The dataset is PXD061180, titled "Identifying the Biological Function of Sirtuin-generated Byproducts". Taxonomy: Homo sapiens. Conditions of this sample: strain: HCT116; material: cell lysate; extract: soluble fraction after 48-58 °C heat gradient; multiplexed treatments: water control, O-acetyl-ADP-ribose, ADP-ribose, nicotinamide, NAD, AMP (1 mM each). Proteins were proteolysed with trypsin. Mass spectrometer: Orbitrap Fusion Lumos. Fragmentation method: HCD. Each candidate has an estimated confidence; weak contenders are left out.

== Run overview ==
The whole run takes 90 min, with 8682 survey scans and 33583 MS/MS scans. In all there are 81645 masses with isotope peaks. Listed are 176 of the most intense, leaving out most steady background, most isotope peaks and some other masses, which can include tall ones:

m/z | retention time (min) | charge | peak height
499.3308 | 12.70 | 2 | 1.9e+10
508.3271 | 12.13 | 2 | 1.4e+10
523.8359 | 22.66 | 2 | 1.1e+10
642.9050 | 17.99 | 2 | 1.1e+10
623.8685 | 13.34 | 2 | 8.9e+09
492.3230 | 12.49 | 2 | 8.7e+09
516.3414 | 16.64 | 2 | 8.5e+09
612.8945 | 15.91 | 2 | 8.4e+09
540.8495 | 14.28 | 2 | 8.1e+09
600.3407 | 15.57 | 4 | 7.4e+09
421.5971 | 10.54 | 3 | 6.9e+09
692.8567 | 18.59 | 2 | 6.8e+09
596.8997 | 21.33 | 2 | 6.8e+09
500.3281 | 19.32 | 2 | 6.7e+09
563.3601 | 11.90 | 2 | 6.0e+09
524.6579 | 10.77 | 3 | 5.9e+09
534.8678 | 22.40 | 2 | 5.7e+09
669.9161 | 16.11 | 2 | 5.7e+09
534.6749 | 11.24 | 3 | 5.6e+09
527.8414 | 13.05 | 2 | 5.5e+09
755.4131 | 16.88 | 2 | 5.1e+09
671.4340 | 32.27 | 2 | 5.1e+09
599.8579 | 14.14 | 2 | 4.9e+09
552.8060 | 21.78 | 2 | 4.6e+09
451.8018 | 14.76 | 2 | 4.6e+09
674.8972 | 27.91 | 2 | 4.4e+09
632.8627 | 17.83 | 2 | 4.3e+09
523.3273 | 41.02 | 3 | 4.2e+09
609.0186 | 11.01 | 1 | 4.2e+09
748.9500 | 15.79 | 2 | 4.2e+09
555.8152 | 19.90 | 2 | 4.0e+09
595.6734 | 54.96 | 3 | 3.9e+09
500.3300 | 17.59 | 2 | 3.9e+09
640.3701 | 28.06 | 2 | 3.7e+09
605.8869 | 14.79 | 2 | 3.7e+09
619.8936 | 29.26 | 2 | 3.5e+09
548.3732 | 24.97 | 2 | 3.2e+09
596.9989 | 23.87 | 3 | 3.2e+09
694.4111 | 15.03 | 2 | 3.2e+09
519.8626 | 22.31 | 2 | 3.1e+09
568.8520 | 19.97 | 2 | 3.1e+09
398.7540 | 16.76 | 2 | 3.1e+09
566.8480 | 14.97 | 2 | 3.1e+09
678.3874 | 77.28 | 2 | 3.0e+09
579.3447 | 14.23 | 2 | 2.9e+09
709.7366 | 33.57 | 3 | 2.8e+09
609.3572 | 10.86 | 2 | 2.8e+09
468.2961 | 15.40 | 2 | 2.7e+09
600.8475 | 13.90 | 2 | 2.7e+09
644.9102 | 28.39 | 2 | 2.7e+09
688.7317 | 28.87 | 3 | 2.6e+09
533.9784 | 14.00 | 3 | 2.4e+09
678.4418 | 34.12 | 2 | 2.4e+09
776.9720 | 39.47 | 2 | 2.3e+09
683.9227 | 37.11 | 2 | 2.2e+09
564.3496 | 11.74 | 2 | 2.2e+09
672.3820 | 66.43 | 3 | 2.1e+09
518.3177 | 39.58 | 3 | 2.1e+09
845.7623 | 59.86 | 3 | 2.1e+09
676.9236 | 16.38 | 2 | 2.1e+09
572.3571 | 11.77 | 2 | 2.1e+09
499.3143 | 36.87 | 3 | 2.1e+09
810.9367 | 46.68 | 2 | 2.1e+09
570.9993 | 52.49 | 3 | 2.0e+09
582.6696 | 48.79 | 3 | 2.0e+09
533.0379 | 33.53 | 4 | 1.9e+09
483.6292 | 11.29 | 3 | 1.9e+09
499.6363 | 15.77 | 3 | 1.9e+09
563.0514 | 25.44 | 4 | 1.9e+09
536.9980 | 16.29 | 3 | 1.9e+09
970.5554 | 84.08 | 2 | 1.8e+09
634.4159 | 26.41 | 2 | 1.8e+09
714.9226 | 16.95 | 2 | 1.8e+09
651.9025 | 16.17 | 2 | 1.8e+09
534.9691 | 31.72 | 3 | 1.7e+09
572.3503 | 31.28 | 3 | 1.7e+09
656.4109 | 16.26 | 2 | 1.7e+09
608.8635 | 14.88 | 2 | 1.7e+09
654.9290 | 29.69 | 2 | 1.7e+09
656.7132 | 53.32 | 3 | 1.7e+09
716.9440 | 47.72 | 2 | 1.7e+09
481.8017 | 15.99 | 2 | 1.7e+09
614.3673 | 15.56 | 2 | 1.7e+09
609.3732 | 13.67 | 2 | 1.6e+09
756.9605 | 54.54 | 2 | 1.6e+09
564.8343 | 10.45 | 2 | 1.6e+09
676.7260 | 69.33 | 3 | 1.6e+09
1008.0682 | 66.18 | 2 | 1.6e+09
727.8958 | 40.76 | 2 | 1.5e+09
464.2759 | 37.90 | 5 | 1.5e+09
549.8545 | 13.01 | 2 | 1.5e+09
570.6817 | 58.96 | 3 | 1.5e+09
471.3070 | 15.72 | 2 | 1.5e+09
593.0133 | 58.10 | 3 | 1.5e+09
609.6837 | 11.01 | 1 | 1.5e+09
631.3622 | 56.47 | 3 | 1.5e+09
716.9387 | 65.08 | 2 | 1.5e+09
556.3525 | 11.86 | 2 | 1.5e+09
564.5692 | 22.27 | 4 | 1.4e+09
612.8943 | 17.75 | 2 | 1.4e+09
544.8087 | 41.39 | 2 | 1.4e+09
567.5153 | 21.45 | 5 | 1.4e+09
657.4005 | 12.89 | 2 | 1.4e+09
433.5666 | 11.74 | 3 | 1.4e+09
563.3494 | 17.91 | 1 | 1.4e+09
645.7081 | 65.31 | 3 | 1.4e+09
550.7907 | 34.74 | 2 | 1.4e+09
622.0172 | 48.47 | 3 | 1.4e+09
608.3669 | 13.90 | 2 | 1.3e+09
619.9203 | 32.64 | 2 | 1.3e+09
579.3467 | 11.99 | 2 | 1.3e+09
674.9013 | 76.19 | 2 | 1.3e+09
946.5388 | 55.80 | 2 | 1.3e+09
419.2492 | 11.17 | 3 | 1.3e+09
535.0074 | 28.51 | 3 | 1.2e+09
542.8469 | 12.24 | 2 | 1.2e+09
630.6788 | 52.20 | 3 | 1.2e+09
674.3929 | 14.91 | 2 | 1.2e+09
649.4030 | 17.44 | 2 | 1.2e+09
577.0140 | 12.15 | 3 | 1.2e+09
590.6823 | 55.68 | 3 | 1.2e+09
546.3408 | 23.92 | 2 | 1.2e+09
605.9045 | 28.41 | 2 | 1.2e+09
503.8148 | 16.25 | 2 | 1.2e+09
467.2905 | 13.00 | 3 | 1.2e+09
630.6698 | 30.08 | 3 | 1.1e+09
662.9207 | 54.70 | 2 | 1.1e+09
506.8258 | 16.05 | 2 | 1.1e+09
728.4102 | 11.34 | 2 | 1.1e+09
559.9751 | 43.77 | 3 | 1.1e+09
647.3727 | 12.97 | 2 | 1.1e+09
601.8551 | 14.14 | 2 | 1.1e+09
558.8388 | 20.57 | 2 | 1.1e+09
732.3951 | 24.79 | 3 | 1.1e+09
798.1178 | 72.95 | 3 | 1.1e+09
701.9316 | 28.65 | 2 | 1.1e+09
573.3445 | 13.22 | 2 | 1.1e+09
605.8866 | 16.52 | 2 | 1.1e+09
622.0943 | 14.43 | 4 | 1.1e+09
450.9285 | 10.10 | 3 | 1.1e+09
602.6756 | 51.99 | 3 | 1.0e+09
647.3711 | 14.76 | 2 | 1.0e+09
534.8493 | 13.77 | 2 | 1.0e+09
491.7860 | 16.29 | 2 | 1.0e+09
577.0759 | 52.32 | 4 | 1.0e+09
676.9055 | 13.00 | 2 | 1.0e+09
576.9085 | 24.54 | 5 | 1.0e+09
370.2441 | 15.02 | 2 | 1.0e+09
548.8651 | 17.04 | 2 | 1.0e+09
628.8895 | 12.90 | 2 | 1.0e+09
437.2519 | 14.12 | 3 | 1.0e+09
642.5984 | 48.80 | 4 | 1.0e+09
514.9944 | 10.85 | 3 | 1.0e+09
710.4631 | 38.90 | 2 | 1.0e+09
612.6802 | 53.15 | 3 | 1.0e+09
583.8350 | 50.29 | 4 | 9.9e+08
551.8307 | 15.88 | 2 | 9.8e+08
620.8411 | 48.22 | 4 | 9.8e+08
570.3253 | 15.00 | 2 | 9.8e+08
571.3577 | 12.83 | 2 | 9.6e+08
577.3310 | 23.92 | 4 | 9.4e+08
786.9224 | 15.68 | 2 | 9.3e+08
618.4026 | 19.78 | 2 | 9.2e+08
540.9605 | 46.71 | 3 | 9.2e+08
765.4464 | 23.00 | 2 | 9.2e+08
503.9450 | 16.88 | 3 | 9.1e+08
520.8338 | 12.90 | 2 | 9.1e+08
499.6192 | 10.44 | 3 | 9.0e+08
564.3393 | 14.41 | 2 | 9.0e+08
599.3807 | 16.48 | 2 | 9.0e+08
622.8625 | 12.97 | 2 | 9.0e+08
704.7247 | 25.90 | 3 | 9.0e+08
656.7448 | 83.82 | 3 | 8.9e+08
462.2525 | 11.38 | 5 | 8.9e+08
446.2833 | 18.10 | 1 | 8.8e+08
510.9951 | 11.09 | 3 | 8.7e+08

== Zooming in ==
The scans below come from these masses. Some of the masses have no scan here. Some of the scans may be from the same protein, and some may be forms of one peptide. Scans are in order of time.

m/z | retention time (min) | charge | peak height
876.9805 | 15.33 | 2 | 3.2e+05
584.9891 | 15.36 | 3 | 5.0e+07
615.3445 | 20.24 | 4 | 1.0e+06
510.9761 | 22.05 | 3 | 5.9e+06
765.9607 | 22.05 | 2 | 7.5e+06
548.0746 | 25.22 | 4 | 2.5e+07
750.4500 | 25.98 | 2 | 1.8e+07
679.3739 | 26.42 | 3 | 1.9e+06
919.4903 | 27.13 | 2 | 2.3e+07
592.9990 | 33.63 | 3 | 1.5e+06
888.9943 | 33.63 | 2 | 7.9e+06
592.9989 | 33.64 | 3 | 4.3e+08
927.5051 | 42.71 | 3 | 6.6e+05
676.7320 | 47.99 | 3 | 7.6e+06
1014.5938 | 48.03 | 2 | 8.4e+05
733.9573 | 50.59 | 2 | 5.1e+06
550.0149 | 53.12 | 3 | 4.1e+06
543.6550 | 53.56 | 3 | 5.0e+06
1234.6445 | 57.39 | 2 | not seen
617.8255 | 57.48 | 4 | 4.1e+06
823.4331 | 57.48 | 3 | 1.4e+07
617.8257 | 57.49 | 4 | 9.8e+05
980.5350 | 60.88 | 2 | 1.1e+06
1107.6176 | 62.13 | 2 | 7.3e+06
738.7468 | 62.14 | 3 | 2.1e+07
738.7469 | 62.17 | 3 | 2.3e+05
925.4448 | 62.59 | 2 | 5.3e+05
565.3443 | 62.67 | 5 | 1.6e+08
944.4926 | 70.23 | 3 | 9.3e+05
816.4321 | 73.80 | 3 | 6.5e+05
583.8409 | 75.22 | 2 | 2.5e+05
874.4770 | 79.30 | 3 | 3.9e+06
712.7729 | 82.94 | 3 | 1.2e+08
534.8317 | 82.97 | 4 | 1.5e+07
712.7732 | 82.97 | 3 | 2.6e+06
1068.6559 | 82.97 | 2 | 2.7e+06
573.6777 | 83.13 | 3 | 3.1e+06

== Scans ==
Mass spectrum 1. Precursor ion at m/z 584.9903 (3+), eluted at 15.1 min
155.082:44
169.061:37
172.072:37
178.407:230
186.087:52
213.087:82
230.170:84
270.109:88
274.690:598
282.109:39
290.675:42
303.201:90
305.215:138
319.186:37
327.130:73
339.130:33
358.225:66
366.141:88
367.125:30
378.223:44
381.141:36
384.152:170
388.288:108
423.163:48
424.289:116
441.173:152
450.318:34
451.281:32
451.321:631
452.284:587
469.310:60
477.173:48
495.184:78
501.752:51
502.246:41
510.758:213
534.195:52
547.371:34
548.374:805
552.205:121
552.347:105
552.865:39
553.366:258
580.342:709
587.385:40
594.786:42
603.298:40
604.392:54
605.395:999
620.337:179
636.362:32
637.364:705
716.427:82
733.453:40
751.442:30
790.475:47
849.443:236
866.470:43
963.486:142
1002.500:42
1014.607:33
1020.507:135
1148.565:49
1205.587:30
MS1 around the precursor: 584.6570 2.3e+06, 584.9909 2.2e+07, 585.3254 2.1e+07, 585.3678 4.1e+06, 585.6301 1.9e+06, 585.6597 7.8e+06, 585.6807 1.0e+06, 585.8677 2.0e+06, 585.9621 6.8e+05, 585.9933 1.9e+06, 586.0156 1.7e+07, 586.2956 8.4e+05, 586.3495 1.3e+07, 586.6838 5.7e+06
Hits:
  (tmtpro)-FQGPDNGQGPK(tmtpro) | near certain
Fragment ions:
451.32,y1
548.37,y2
274.69,y2(2+)
605.40,y3
303.20,y3(2+)
733.45,y4
790.48,y5
452.28,b1
580.34,b2
637.36,b3
849.44,b5
963.49,b6
1020.51,b7
1148.57,b8
1205.59,b9
587.39,y3-H2O
716.43,y4-NH3
620.34,b3-NH3
1002.50,b7-H2O
424.29,a1
552.35,a2
155.08,internal GP
172.07,internal NG
186.09,internal QG
213.09,internal PD
270.11,internal GPD
327.13,internal PDN
384.15,internal GPDN
305.22,whole tag

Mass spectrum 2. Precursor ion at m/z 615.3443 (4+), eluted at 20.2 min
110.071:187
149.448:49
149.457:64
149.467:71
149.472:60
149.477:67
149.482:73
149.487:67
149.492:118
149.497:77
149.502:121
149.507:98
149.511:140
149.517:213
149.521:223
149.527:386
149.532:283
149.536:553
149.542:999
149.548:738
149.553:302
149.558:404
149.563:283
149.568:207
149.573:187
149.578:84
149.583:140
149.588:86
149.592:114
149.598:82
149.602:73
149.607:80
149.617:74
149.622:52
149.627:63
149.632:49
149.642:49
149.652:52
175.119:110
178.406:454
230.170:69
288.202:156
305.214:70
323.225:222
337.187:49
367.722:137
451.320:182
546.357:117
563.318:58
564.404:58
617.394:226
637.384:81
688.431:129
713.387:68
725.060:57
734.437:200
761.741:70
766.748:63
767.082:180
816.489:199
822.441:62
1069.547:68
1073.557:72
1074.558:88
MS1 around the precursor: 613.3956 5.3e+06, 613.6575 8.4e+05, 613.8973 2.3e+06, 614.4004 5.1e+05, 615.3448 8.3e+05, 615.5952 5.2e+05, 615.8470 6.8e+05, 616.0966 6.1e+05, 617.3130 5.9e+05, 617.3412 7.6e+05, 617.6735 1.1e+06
Hits:
  (tmtpro)-AGLAAQPPAASQGAQTPGEK(tmtpro) | very likely
Fragment ions:
451.32,y1
637.38,y3
734.44,y4
367.72,y4(2+)
546.36,b3
617.39,b4
688.43,b5
816.49,b6
305.21,whole tag

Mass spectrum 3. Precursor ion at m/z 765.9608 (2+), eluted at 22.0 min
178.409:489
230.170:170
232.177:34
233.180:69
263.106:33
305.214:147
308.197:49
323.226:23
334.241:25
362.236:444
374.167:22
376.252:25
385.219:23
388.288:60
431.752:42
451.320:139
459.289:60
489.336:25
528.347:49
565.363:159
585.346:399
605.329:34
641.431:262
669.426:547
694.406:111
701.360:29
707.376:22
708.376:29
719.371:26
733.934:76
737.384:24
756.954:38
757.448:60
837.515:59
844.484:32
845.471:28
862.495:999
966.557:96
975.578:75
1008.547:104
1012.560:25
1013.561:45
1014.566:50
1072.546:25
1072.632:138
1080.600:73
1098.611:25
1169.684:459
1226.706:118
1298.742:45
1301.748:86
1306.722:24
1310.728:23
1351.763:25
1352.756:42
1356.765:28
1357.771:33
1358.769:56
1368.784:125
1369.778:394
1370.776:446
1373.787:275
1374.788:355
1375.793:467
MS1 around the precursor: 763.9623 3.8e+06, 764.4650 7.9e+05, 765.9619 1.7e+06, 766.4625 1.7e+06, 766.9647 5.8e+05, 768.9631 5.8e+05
Hits:
  (tmtpro)-GPPLPAENK(tmtpro) | near certain
Fragment ions:
451.32,y1
565.36,y2
694.41,y3
862.50,y5
431.75,y5(2+)
975.58,y6
1072.63,y7
1169.68,y8
585.35,y8(2+)
362.24,b1
459.29,b2
669.43,b4
837.52,b6
966.56,b7
1080.60,b8
844.48,y5-H2O
845.47,y5-NH3
334.24,a1
528.35,a3
641.43,a4
756.95,p-H2O(2+)
757.45,p-NH3(2+)
308.20,internal PPL
605.33,internal PPLPAE
305.21,whole tag

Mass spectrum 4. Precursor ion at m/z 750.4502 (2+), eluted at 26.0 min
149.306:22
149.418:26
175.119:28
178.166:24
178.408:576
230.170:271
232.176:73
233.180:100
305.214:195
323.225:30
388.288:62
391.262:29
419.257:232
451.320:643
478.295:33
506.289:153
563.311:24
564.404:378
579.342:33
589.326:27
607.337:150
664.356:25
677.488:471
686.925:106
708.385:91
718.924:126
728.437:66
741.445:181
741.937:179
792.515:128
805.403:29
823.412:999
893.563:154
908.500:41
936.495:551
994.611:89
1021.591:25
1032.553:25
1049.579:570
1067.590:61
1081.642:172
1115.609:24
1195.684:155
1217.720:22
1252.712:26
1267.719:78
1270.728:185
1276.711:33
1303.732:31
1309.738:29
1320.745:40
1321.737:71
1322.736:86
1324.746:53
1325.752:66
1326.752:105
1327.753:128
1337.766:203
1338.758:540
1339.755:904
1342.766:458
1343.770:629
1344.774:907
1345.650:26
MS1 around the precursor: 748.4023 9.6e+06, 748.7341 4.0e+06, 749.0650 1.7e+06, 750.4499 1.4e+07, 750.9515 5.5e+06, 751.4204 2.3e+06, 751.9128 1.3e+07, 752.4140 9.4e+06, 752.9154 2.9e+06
Hits:
  (tmtpro)-NSTTDILK(tmtpro) | near certain
Fragment ions:
451.32,y1
564.40,y2
677.49,y3
792.52,y4
893.56,y5
994.61,y6
1081.64,y7
419.26,b1
506.29,b2
607.34,b3
708.39,b4
823.41,b5
936.50,b6
1049.58,b7
589.33,b3-H2O
805.40,b5-H2O
1032.55,b7-NH3
391.26,a1
478.30,a2
579.34,a3
908.50,a6
1021.59,a7
741.45,p-H2O(2+)
741.94,p-NH3(2+)
305.21,whole tag

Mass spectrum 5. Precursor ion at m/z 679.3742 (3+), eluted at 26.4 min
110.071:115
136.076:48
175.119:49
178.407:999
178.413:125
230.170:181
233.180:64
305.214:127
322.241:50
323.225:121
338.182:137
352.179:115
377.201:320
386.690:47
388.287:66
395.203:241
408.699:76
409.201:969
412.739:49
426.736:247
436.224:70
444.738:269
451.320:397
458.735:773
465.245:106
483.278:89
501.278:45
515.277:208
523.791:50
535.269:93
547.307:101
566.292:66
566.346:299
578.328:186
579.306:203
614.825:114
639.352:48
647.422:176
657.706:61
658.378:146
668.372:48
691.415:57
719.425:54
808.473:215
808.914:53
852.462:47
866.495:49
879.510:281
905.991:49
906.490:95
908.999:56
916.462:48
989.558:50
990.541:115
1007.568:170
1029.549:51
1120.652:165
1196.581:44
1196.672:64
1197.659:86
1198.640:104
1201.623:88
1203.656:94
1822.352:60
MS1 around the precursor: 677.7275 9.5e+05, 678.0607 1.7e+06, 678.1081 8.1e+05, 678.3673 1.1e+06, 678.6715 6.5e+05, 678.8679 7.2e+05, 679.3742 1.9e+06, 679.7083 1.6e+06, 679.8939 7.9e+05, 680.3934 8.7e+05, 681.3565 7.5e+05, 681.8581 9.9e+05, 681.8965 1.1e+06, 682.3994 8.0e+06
Hits:
  (tmtpro)-NM(ox)HNVLQAELDK(tmtpro) | near certain
Fragment ions:
451.32,y1
566.35,y2
808.47,y4
879.51,y5
1007.57,y6
1120.65,y7
566.29,b2
352.18,b3(2+)
409.20,b4(2+)
916.46,b5
458.74,b5(2+)
1029.55,b6
515.28,b6(2+)
579.31,b7(2+)
614.83,b8(2+)
989.56,y6-H2O
990.54,y6-NH3
658.38,y9-H2O(2+)
639.35,b3-CH4SO
852.46,b5-CH4SO
110.07,imm. H
305.21,whole tag

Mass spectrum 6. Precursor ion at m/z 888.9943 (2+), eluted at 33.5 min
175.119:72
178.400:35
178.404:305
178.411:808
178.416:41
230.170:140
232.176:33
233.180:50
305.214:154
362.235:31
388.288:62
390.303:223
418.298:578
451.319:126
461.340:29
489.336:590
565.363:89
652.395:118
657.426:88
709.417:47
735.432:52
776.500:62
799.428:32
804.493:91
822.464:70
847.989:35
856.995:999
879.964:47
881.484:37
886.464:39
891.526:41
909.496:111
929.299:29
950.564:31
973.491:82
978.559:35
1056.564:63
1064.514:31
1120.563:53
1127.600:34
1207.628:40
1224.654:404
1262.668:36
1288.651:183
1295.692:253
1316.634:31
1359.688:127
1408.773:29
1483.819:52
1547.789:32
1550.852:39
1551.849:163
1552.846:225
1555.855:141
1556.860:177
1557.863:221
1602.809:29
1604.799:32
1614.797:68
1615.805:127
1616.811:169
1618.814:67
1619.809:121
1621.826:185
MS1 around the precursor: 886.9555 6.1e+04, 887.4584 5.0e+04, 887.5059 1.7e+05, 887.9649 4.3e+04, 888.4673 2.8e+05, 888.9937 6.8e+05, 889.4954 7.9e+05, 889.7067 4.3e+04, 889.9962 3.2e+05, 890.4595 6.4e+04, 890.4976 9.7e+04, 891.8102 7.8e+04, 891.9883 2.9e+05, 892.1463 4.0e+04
Hits:
  (tmtpro)-IAPAFSSM(ox)SNK(tmtpro) | near certain
Fragment ions:
451.32,y1
565.36,y2
652.40,y3
799.43,y4
886.46,y5
973.49,y6
1120.56,y7
1288.65,y9
1359.69,y10
418.30,b1
489.34,b2
657.43,b4
804.49,b5
891.53,b6
978.56,b7
735.43,y4-CH4SO
822.46,y5-CH4SO
909.50,y6-CH4SO
1056.56,y7-CH4SO
1127.60,y8-CH4SO
1224.65,y9-CH4SO
1295.69,y10-CH4SO
1262.67,b10-CH4SO
390.30,a1
461.34,a2
776.50,a5
950.56,a7
857.00,p-CH4SO(2+)
305.21,whole tag

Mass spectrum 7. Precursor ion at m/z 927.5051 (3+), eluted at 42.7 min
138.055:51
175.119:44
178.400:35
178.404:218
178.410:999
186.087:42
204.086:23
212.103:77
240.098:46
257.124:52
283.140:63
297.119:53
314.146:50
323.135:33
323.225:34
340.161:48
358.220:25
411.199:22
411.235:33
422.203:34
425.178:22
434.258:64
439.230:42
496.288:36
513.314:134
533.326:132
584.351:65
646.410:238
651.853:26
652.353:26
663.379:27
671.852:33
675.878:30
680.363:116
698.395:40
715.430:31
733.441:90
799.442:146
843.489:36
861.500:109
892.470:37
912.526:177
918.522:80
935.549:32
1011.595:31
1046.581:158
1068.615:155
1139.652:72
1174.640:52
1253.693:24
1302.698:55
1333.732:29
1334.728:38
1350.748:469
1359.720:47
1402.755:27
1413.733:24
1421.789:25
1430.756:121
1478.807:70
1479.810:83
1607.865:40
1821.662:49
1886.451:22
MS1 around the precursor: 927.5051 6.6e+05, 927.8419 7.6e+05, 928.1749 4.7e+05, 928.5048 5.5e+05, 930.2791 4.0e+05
Hits:
  (tmtpro)-EVLSQGQQQGAPNAGVITNAPLQR | near certain
Fragment ions:
175.12,y1
513.31,y4
584.35,y5
698.40,y6
799.44,y7
912.53,y8
1011.60,y9
1068.62,y10
1139.65,y11
1253.69,y12
1350.75,y13
675.88,y13(2+)
1421.79,y14
1478.81,y15
434.26,b1
533.33,b2
646.41,b3
733.44,b4
861.50,b5
918.52,b6
1046.58,b7
1174.64,b8
1302.70,b9
1359.72,b10
1430.76,b11
496.29,y4-NH3
1333.73,y13-NH3
715.43,b4-H2O
843.49,b5-H2O
1413.73,b11-NH3
1402.76,a11
186.09,internal QG
212.10,internal PN
257.12,internal QQ
283.14,internal APN
314.15,internal QGQ
340.16,internal GAPN
439.23,internal PNAGV
1334.73,y13-NH3 13C
1479.81,y15 13C

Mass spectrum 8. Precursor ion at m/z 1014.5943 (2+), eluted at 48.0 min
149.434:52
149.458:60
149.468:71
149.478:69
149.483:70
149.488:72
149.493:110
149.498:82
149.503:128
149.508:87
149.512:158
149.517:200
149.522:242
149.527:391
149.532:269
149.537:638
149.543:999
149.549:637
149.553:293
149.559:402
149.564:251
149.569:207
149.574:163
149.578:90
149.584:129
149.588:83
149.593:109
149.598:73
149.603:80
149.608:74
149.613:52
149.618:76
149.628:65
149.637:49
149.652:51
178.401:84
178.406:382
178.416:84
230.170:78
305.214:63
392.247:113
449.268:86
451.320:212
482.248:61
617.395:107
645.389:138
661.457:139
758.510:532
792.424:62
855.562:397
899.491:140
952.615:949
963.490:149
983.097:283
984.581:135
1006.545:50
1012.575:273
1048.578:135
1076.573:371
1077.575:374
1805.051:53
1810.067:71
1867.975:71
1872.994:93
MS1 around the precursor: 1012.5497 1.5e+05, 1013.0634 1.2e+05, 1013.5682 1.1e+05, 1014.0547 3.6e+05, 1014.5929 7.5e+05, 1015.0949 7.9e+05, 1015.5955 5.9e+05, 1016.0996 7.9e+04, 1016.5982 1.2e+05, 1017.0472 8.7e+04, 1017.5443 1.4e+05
Hits:
  (tmtpro)-SGPVM(ox)GGGLPPPPIK(tmtpro) | near certain
Fragment ions:
451.32,y1
661.46,y3
758.51,y4
855.56,y5
952.62,y6
392.25,b1
449.27,b2
645.39,b4
792.42,b5
963.49,b8
1076.57,b9
899.49,b8-CH4SO
1012.58,b9-CH4SO
617.40,a4
1048.58,a9
305.21,whole tag
1077.58,b9 13C

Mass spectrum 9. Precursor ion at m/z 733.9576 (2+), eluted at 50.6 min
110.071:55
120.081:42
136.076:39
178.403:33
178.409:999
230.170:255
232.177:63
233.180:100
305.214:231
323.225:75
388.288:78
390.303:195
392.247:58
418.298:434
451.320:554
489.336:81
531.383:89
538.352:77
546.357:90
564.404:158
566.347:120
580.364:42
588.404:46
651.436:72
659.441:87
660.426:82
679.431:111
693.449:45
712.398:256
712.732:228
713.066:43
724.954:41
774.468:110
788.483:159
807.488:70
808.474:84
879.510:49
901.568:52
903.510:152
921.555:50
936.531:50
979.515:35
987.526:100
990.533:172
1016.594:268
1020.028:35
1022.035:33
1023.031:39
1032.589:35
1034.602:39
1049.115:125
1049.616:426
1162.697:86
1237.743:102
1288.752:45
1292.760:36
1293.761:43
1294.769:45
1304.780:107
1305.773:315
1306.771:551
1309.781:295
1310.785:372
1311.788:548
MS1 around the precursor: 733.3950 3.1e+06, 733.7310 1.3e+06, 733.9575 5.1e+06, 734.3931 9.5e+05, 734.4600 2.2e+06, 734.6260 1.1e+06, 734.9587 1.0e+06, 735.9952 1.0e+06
Hits:
  (tmtpro)-IQLEDIK(tmtpro) | likely
  (tmtpro)-ILEQIDK(tmtpro) | long shot
Another sequence also explains some of the peaks.
Fragment ions, assuming the first:
451.32,y1
564.40,y2
679.43,y3
808.47,y4
921.56,y5
1049.62,y6
418.30,b1
546.36,b2
659.44,b3
788.48,b4
903.51,b5
1016.59,b6
1032.59,y6-NH3
390.30,a1
724.95,p-H2O(2+)
305.21,whole tag

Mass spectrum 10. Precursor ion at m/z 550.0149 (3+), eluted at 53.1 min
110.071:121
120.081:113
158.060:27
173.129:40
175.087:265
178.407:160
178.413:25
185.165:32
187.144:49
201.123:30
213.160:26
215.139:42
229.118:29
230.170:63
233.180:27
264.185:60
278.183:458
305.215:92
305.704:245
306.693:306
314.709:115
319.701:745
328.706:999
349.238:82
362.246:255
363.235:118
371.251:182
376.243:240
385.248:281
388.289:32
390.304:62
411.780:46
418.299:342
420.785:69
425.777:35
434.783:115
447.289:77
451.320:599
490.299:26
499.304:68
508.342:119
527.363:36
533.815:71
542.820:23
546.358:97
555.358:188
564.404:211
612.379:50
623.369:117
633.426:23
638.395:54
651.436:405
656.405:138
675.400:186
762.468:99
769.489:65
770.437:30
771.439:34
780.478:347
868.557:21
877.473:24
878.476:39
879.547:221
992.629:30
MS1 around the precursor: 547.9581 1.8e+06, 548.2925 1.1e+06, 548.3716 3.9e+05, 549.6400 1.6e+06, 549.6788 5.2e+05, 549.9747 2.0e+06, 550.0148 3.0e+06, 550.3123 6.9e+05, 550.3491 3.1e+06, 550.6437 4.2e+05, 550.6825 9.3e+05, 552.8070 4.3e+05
Hits:
  (tmtpro)-IHTLVESLK(tmtpro) | near certain
Fragment ions:
451.32,y1
564.40,y2
651.44,y3
780.48,y4
879.55,y5
992.63,y6
418.30,b1
555.36,b2
278.18,b2(2+)
656.41,b3
328.71,b3(2+)
769.49,b4
385.25,b4(2+)
868.56,b5
434.78,b5(2+)
499.30,b6(2+)
542.82,b7(2+)
633.43,y3-H2O
762.47,y4-H2O
638.40,b3-H2O
319.70,b3-H2O(2+)
376.24,b4-H2O(2+)
425.78,b5-H2O(2+)
490.30,b6-H2O(2+)
533.82,b7-H2O(2+)
390.30,a1
527.36,a2
173.13,internal SL-CO
185.17,internal LV-CO
187.14,internal TL-CO
201.12,internal SL
213.16,internal LV
215.14,internal TL
229.12,internal VE
110.07,imm. H
305.22,whole tag

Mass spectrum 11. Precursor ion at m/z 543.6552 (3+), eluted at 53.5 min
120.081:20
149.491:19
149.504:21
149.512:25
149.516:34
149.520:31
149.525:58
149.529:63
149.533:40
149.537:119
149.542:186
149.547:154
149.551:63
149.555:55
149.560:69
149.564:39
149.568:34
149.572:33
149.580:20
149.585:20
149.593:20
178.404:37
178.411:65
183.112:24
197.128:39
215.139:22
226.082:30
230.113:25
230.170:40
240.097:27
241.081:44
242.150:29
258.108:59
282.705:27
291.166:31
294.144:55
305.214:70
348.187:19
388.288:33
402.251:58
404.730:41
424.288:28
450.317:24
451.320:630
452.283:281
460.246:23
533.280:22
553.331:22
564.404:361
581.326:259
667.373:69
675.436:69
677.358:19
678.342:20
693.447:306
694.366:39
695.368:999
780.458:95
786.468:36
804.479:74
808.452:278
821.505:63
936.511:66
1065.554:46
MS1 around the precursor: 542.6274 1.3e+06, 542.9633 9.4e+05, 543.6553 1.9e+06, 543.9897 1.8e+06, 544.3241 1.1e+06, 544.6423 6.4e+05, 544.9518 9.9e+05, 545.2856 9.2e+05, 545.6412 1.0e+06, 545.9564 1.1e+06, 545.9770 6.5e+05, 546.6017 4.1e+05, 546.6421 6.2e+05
Hits:
  (tmtpro)-FENLQELK(tmtpro) | near certain
Fragment ions:
451.32,y1
564.40,y2
282.71,y2(2+)
693.45,y3
821.51,y4
452.28,b1
581.33,b2
695.37,b3
808.45,b4
936.51,b5
1065.55,b6
675.44,y3-H2O
804.48,y4-NH3
402.25,y4-H2O(2+)
677.36,b3-H2O
678.34,b3-NH3
424.29,a1
553.33,a2
667.37,a3
780.46,a4
230.11,internal QE-CO
240.10,internal QE-H2O
242.15,internal LQ
258.11,internal QE
120.08,imm. F
305.21,whole tag

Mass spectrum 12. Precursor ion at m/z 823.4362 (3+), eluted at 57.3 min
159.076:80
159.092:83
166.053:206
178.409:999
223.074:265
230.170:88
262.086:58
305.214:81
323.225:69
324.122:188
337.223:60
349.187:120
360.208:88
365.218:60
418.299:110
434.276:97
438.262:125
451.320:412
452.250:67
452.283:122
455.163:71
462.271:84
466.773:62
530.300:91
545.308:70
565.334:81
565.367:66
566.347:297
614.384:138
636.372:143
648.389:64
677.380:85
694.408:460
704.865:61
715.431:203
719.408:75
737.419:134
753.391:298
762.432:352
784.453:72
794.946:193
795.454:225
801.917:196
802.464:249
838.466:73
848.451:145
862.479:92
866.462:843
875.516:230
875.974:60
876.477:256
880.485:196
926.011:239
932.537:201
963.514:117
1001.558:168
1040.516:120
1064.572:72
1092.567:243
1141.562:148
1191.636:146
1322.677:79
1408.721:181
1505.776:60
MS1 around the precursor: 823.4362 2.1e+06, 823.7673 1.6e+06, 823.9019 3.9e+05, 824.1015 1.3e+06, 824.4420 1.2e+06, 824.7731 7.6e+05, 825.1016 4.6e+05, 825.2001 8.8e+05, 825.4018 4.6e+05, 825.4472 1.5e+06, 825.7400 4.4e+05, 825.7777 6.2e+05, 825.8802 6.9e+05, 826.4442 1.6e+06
Hits:
  (tmtpro)-M(ox)LATEPPPGITC(cam)WQDK(tmtpro) | near certain
Fragment ions:
451.32,y1
566.35,y2
694.41,y3
880.49,y4
1040.52,y5
1141.56,y6
1408.72,y9
704.87,y9(2+)
1505.78,y10
753.39,y10(2+)
801.92,y11(2+)
452.25,b1
565.33,b2
636.37,b3
737.42,b4
866.46,b5
963.51,b6
677.38,y3-NH3
862.48,y4-H2O
719.41,b4-H2O
802.46,b5-CH4SO
848.45,b5-H2O
838.47,a5
349.19,internal PPPG
365.22,internal PPGI
462.27,internal PPPGI
159.09,imm. W
305.21,whole tag

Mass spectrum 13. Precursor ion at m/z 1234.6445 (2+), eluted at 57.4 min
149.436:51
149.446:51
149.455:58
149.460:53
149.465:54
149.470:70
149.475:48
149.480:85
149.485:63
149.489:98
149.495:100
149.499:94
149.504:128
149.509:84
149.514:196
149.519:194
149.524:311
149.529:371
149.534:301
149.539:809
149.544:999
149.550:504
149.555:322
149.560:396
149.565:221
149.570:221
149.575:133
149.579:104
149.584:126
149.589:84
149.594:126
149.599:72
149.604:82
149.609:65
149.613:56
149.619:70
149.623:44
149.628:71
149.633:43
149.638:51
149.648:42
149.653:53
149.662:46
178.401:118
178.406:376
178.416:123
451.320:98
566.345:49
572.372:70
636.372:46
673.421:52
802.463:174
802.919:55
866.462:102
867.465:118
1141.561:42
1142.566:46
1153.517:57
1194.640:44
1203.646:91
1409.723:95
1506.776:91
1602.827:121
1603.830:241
The same neutral mass as scan 12, in a different charge state and at about the same time. Recurring here: that scan's b3, b5, y1, y2 and y6.
Hits:
  (tmtpro)-M(ox)LATEPPPGITC(cam)WQDK(tmtpro) | toss-up
Fragment ions:
451.32,y1
566.35,y2
1141.56,y6
1602.83,y11
636.37,b3
866.46,b5
572.37,b3-CH4SO
673.42,b4-CH4SO
802.46,b5-CH4SO
1142.57,y6 13C

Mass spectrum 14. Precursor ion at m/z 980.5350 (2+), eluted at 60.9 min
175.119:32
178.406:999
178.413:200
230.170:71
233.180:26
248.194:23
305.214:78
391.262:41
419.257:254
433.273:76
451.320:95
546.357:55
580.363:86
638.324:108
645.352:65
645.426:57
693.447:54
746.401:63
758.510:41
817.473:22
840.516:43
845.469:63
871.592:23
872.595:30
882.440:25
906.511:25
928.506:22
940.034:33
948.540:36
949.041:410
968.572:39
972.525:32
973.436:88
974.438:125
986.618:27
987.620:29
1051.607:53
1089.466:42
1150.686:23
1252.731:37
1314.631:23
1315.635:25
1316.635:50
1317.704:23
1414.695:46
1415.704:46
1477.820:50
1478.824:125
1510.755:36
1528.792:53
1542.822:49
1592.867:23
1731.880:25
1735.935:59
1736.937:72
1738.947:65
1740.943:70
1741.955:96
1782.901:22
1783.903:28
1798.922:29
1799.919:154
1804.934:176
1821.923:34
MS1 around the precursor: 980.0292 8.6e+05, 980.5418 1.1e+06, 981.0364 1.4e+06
Hits:
  (tmtpro)-NPETVM(ox)QFLEK(tmtpro) | near certain
Fragment ions:
451.32,y1
580.36,y2
693.45,y3
840.52,y4
968.57,y5
419.26,b1
645.35,b3
746.40,b4
845.47,b5
1051.61,y6-CH4SO
1150.69,y7-CH4SO
1477.82,y10-CH4SO
928.51,b6-CH4SO
391.26,a1
817.47,a5
948.54,p-CH4SO(2+)
305.21,whole tag

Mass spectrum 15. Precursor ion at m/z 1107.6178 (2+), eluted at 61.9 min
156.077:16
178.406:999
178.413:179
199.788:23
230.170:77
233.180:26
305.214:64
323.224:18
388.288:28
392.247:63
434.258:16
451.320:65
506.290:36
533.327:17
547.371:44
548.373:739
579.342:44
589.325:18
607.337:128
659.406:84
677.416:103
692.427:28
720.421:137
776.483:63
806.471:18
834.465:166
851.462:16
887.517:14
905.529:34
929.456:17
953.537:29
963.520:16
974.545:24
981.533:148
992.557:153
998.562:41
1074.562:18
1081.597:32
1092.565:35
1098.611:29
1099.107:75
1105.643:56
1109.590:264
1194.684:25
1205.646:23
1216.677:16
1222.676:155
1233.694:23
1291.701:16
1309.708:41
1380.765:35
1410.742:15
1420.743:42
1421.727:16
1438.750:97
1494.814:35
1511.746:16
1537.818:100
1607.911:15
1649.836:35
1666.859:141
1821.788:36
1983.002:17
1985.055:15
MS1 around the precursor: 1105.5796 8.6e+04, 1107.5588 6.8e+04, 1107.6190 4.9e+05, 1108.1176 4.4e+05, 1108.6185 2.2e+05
Hits:
  (tmtpro)-SNTLNFQISEVEPK(tmtpro) | near certain
Fragment ions:
451.32,y1
548.37,y2
677.42,y3
776.48,y4
905.53,y5
992.56,y6
1105.64,y7
1233.69,y8
1380.77,y9
1494.81,y10
1607.91,y11
392.25,b1
506.29,b2
607.34,b3
720.42,b4
834.47,b5
981.53,b6
1109.59,b7
1222.68,b8
1309.71,b9
1438.75,b10
1537.82,b11
1666.86,b12
659.41,y3-H2O
887.52,y5-H2O
974.55,y6-H2O
1216.68,y8-NH3
589.33,b3-H2O
963.52,b6-H2O
1092.57,b7-NH3
1205.65,b8-NH3
1291.70,b9-H2O
1420.74,b10-H2O
1421.73,b10-NH3
1649.84,b12-NH3
579.34,a3
692.43,a4
806.47,a5
953.54,a6
1081.60,a7
1194.68,a8
1098.61,p-H2O(2+)
1099.11,p-NH3(2+)
305.21,whole tag

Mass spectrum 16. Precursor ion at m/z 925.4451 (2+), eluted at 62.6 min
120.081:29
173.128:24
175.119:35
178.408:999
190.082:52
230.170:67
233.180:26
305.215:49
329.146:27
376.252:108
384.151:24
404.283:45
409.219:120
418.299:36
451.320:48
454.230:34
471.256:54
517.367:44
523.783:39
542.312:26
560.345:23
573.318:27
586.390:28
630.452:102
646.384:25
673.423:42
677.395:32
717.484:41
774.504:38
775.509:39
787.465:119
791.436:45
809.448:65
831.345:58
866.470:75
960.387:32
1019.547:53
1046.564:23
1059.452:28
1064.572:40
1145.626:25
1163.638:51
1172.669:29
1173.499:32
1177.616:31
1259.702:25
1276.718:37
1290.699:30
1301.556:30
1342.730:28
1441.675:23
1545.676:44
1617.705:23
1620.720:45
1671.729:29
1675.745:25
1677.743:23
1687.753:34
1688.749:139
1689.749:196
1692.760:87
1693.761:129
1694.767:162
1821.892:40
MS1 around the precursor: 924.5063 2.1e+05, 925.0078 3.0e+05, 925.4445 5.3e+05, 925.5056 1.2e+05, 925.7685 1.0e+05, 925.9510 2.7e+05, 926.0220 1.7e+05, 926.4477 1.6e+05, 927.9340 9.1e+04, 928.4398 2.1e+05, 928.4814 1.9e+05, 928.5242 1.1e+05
Hits:
  (tmtpro)-PFQNVEFC(cam)DFSR | very likely
Fragment ions:
175.12,y1
409.22,y3
831.35,y6
960.39,y7
1059.45,y8
1173.50,y9
1301.56,y10
677.40,b3
791.44,b4
1019.55,b6
1441.68,b9
120.08,imm. F
305.22,whole tag

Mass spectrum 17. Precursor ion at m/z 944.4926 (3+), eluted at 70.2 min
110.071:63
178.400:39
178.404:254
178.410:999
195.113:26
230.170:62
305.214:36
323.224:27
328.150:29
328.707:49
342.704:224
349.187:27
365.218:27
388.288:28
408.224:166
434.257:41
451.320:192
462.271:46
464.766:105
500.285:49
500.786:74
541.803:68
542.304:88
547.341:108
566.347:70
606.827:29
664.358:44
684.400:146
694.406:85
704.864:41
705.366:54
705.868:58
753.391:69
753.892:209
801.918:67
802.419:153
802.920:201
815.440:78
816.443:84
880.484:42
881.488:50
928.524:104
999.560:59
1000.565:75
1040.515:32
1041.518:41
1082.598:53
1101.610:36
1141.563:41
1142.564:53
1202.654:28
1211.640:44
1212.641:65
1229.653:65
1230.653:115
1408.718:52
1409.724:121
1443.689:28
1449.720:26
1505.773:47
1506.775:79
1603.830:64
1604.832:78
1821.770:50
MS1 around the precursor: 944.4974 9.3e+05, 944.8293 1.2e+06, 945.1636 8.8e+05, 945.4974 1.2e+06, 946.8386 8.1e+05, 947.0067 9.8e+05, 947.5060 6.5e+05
Relative to scan 12, the neutral mass is about 363.17 Da heavier. The peaks in common include scan 12's y4, y5, y6, y9, y9(2+), y10, y10(2+) and y11(2+). Moved by the same mass: that scan's b2 to 928.52 (b5 here), b3 to 999.56 (b6 here), b5 to 1229.65 (b8 here).
Hits:
  (tmtpro)-ELHMLATEPPPGITC(cam)WQDK(tmtpro) | near certain
Fragment ions:
451.32,y1
566.35,y2
694.41,y3
880.48,y4
1040.52,y5
1141.56,y6
1408.72,y9
704.86,y9(2+)
1505.77,y10
753.39,y10(2+)
801.92,y11(2+)
434.26,b1
547.34,b2
684.40,b3
342.70,b3(2+)
815.44,b4
408.22,b4(2+)
928.52,b5
464.77,b5(2+)
999.56,b6
500.29,b6(2+)
1229.65,b8
1082.60,b7-H2O
541.80,b7-H2O(2+)
1211.64,b8-H2O
328.15,internal TEP
349.19,internal PPPG
365.22,internal PPGI
462.27,internal PPPGI
110.07,imm. H
305.21,whole tag
542.30,b7-H2O(2+) 13C
705.37,y9(2+) 13C
705.87,y9(2+) 13C2
1041.52,y5 13C
1142.56,y6 13C
1212.64,b8-H2O 13C
1506.78,y10 13C

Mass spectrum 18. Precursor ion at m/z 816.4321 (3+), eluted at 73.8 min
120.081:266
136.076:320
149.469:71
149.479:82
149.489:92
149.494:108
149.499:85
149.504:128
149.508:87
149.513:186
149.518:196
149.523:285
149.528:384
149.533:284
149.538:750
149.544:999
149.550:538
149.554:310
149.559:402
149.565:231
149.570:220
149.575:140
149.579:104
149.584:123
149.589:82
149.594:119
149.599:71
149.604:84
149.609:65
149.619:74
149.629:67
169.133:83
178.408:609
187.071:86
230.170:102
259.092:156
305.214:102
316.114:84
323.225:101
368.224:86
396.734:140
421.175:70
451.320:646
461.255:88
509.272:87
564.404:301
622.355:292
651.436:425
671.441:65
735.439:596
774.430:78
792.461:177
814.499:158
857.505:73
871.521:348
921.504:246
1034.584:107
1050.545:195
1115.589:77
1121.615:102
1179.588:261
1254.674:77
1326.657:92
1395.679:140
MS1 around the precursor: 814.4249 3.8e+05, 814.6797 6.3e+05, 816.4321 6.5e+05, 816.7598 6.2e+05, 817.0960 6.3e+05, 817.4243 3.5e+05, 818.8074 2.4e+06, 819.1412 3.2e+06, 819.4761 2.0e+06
Hits:
  (tmtpro)-GM(ox)LLGEEEFSYGYSLK(tmtpro) | very likely
Fragment ions:
451.32,y1
564.40,y2
651.44,y3
814.50,y4
871.52,y5
1034.58,y6
1121.62,y7
509.27,b2
622.36,b3
735.44,b4
792.46,b5
921.50,b6
1050.55,b7
1179.59,b8
1326.66,b9
671.44,b4-CH4SO
857.51,b6-CH4SO
1115.59,b8-CH4SO
1395.68,b10-H2O
316.11,internal GEE
120.08,imm. F
136.08,imm. Y
305.21,whole tag

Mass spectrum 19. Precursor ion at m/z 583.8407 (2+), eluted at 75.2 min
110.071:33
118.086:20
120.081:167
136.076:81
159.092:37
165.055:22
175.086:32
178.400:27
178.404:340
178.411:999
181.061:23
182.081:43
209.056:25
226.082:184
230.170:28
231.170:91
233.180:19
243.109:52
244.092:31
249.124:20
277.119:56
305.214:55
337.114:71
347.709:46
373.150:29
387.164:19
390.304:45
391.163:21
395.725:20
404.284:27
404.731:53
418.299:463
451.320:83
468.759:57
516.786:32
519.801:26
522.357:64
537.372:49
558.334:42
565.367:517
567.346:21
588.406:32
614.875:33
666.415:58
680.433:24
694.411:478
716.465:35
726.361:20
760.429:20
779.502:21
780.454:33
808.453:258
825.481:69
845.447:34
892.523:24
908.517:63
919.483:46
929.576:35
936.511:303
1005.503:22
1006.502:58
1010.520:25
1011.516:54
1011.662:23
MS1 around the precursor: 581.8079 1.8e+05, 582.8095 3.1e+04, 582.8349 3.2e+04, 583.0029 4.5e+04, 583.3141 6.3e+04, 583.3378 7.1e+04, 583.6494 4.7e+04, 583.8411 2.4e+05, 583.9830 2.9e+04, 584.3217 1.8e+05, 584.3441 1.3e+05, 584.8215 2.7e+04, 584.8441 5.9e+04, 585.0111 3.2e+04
Hits:
  (tmtpro)-LFENQLV | near certain
Fragment ions:
118.09,y1
231.17,y2
418.30,b1
565.37,b2
694.41,b3
808.45,b4
936.51,b5
919.48,b5-NH3
390.30,a1
537.37,a2
666.42,a3
780.45,a4
908.52,a5
226.08,internal EN-H2O
243.11,internal NQ
244.09,internal EN
249.12,internal FE-CO
277.12,internal FE
373.15,internal FEN-H2O
391.16,internal FEN
120.08,imm. F
305.21,whole tag

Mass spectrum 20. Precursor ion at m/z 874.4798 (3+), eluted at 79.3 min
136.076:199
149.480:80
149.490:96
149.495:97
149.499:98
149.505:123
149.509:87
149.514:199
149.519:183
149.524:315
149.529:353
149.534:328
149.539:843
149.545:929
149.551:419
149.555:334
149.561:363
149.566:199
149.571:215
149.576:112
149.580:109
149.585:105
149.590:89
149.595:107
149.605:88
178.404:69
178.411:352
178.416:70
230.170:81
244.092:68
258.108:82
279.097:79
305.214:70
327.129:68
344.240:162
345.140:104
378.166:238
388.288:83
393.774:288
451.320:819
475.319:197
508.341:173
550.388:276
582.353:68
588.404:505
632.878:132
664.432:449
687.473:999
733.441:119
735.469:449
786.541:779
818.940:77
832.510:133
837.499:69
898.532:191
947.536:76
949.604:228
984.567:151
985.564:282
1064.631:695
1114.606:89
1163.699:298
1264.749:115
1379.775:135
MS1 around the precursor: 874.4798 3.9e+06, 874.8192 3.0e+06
Hits:
  (tmtpro)-GIIVVYDVTDQESYANVK(tmtpro) | near certain
Fragment ions:
451.32,y1
550.39,y2
664.43,y3
735.47,y4
898.53,y5
985.56,y6
1114.61,y7
475.32,b2
588.40,b3
687.47,b4
786.54,b5
949.60,b6
1064.63,b7
1163.70,b8
1264.75,b9
1379.78,b10
244.09,internal DQ
258.11,internal QE
279.10,internal YD
327.13,internal TDQ-H2O
345.14,internal TDQ
378.17,internal VYD
136.08,imm. Y
305.21,whole tag

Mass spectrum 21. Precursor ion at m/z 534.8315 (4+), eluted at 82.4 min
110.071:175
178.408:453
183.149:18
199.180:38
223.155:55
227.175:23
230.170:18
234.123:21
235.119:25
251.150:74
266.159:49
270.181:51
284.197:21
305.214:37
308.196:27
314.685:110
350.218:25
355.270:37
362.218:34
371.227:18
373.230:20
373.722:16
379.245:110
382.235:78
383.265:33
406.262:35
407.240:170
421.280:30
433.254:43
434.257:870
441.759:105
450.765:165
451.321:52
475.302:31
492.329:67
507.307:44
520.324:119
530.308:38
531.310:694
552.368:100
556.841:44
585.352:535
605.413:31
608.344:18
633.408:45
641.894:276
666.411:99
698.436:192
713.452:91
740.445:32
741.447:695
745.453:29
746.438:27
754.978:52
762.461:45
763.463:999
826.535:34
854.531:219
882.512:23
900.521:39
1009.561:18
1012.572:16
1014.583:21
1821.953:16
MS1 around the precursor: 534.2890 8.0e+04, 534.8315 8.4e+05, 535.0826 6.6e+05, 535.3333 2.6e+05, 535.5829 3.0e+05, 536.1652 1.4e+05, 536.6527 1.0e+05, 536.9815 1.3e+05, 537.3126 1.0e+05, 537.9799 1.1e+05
Hits:
  (tmtpro)-EPPLLLGVLHPNTK(tmtpro) | near certain
Fragment ions:
451.32,y1
552.37,y2
666.41,y3
763.46,y4
382.24,y4(2+)
900.52,y5
450.77,y5(2+)
507.31,y6(2+)
556.84,y7(2+)
585.35,y8(2+)
641.89,y9(2+)
698.44,y10(2+)
754.98,y11(2+)
434.26,b1
531.31,b2
741.45,b4
854.53,b5
745.45,y4-H2O
746.44,y4-NH3
373.23,y4-H2O(2+)
373.72,y4-NH3(2+)
882.51,y5-H2O
441.76,y5-H2O(2+)
406.26,a1
713.45,a4
826.54,a5
199.18,internal LL-CO
223.16,internal LH-CO
227.18,internal LL
235.12,internal HP
251.15,internal LH
270.18,internal LGV
284.20,internal LLG
308.20,internal PPL
350.22,internal VLH
383.27,internal LLGV
407.24,internal GVLH
421.28,internal PPLL
110.07,imm. H
305.21,whole tag

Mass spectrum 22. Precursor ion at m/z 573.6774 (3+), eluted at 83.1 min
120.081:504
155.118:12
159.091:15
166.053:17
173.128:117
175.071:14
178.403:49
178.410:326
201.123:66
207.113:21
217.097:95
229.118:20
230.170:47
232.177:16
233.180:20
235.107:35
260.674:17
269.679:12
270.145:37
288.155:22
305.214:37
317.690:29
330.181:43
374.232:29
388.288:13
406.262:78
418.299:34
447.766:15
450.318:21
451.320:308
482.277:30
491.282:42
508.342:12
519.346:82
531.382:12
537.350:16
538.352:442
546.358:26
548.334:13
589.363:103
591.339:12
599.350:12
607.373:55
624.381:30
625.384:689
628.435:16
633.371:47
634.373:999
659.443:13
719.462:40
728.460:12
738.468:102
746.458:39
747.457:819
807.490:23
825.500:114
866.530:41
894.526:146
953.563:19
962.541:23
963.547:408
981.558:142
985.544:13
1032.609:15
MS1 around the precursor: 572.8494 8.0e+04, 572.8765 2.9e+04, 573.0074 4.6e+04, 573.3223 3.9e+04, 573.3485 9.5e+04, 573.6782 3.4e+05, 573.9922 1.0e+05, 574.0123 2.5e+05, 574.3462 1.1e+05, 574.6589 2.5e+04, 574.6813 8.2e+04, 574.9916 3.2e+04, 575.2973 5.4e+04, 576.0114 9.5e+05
Hits:
  (tmtpro)-TIDIFSLSSK(tmtpro) | near certain
Fragment ions:
451.32,y1
538.35,y2
269.68,y2(2+)
625.38,y3
738.47,y4
825.50,y5
406.26,b1
519.35,b2
634.37,b3
747.46,b4
894.53,b5
981.56,b6
260.67,y2-H2O(2+)
607.37,y3-H2O
807.49,y5-H2O
963.55,b6-H2O
719.46,a4
866.53,a5
953.56,a6
173.13,internal SL-CO
175.07,internal SS
201.12,internal SL
207.11,internal FS-CO
217.10,internal FS-H2O
229.12,internal ID
235.11,internal FS
270.15,internal SLS-H2O
288.16,internal SLS
120.08,imm. F
305.21,whole tag

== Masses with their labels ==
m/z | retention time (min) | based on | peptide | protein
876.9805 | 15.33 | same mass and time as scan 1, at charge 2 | (tmtpro)-FQGPDNGQGPK(tmtpro) | TXNL1
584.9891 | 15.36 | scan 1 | (tmtpro)-FQGPDNGQGPK(tmtpro) | TXNL1
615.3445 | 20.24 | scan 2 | (tmtpro)-AGLAAQPPAASQGAQTPGEK(tmtpro) | SAYSD1
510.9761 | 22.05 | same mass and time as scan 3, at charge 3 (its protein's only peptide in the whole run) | (tmtpro)-GPPLPAENK(tmtpro) | CEP41 (rests on one peptide)
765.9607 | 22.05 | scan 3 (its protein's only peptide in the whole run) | (tmtpro)-GPPLPAENK(tmtpro) | CEP41 (rests on one peptide)
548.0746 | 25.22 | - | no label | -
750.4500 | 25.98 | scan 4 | (tmtpro)-NSTTDILK(tmtpro) | MIPEP
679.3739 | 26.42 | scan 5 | (tmtpro)-NM(ox)HNVLQAELDK(tmtpro) | CENPF
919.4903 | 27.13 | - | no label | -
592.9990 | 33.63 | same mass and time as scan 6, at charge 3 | (tmtpro)-IAPAFSSM(ox)SNK(tmtpro) | TXNL1
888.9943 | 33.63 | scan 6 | (tmtpro)-IAPAFSSM(ox)SNK(tmtpro) | TXNL1
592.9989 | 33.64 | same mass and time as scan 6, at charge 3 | (tmtpro)-IAPAFSSM(ox)SNK(tmtpro) | TXNL1
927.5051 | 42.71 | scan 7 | (tmtpro)-EVLSQGQQQGAPNAGVITNAPLQR | R3HCC1L
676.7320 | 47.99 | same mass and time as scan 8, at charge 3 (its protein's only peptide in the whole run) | (tmtpro)-SGPVM(ox)GGGLPPPPIK(tmtpro) | YTHDF1 (rests on one peptide)
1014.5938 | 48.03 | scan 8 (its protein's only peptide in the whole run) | (tmtpro)-SGPVM(ox)GGGLPPPPIK(tmtpro) | YTHDF1 (rests on one peptide)
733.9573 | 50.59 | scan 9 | (tmtpro)-IQLEDIK(tmtpro) (uncertain) | -
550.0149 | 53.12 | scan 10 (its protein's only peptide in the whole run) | (tmtpro)-IHTLVESLK(tmtpro) | VPS13B (rests on one peptide)
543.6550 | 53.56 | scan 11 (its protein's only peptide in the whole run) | (tmtpro)-FENLQELK(tmtpro) | ZDHHC6 (rests on one peptide)
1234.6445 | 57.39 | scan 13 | (tmtpro)-M(ox)LATEPPPGITC(cam)WQDK(tmtpro) (uncertain) | UBE2T, if the peptide is right
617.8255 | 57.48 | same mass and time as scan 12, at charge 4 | (tmtpro)-M(ox)LATEPPPGITC(cam)WQDK(tmtpro) | UBE2T
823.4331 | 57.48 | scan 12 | (tmtpro)-M(ox)LATEPPPGITC(cam)WQDK(tmtpro) | UBE2T
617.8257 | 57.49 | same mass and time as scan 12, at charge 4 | (tmtpro)-M(ox)LATEPPPGITC(cam)WQDK(tmtpro) | UBE2T
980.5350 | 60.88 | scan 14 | (tmtpro)-NPETVM(ox)QFLEK(tmtpro) | MIPEP
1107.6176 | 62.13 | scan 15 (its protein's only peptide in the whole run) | (tmtpro)-SNTLNFQISEVEPK(tmtpro) | NAA10 (or a close relative) (rests on one peptide)
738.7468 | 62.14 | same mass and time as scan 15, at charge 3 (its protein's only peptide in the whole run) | (tmtpro)-SNTLNFQISEVEPK(tmtpro) | NAA10 (or a close relative) (rests on one peptide)
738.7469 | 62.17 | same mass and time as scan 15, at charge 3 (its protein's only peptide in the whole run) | (tmtpro)-SNTLNFQISEVEPK(tmtpro) | NAA10 (or a close relative) (rests on one peptide)
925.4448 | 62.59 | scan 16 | (tmtpro)-PFQNVEFC(cam)DFSR | R3HCC1L
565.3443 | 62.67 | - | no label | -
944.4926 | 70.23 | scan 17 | (tmtpro)-ELHMLATEPPPGITC(cam)WQDK(tmtpro) | UBE2T
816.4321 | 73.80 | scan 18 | (tmtpro)-GM(ox)LLGEEEFSYGYSLK(tmtpro) | HNRNPU
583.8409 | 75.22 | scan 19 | (tmtpro)-LFENQLV | APMAP
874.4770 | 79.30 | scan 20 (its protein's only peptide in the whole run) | (tmtpro)-GIIVVYDVTDQESYANVK(tmtpro) | RAB1B (rests on one peptide)
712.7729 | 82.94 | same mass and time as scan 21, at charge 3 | (tmtpro)-EPPLLLGVLHPNTK(tmtpro) | APMAP
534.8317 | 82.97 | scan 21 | (tmtpro)-EPPLLLGVLHPNTK(tmtpro) | APMAP
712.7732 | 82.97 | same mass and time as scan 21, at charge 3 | (tmtpro)-EPPLLLGVLHPNTK(tmtpro) | APMAP
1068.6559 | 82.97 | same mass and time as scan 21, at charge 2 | (tmtpro)-EPPLLLGVLHPNTK(tmtpro) | APMAP
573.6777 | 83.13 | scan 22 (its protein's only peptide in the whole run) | (tmtpro)-TIDIFSLSSK(tmtpro) | ZMYM1 (rests on one peptide)

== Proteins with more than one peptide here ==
- Scans 1 and 6: 2 peptides of Thioredoxin-like protein 1 (TXNL1, O43396). These scans cover residues 40-50 and 182-192 of its 289 residues.
- Scans 4 and 14: 2 peptides of Mitochondrial intermediate peptidase (MIPEP, Q99797). These scans cover residues 313-323 and 594-601 of its 713 residues.
- Scans 7 and 16: 2 peptides of Coiled-coil domain-containing protein R3HCC1L (R3HCC1L, Q7Z5L2). These scans cover residues 115-138 and 179-190 of its 792 residues.
- Scans 12 and 17: 2 peptides of Ubiquitin-conjugating enzyme E2 T (UBE2T, Q9NPD8). These scans cover residues 10-28 of its 197 residues. Scan 13 may belong here too.
- Scans 19 and 21: 2 peptides of Adipocyte plasma membrane-associated protein (APMAP, Q9HDC9). These scans cover residues 74-87 and 94-100 of its 416 residues.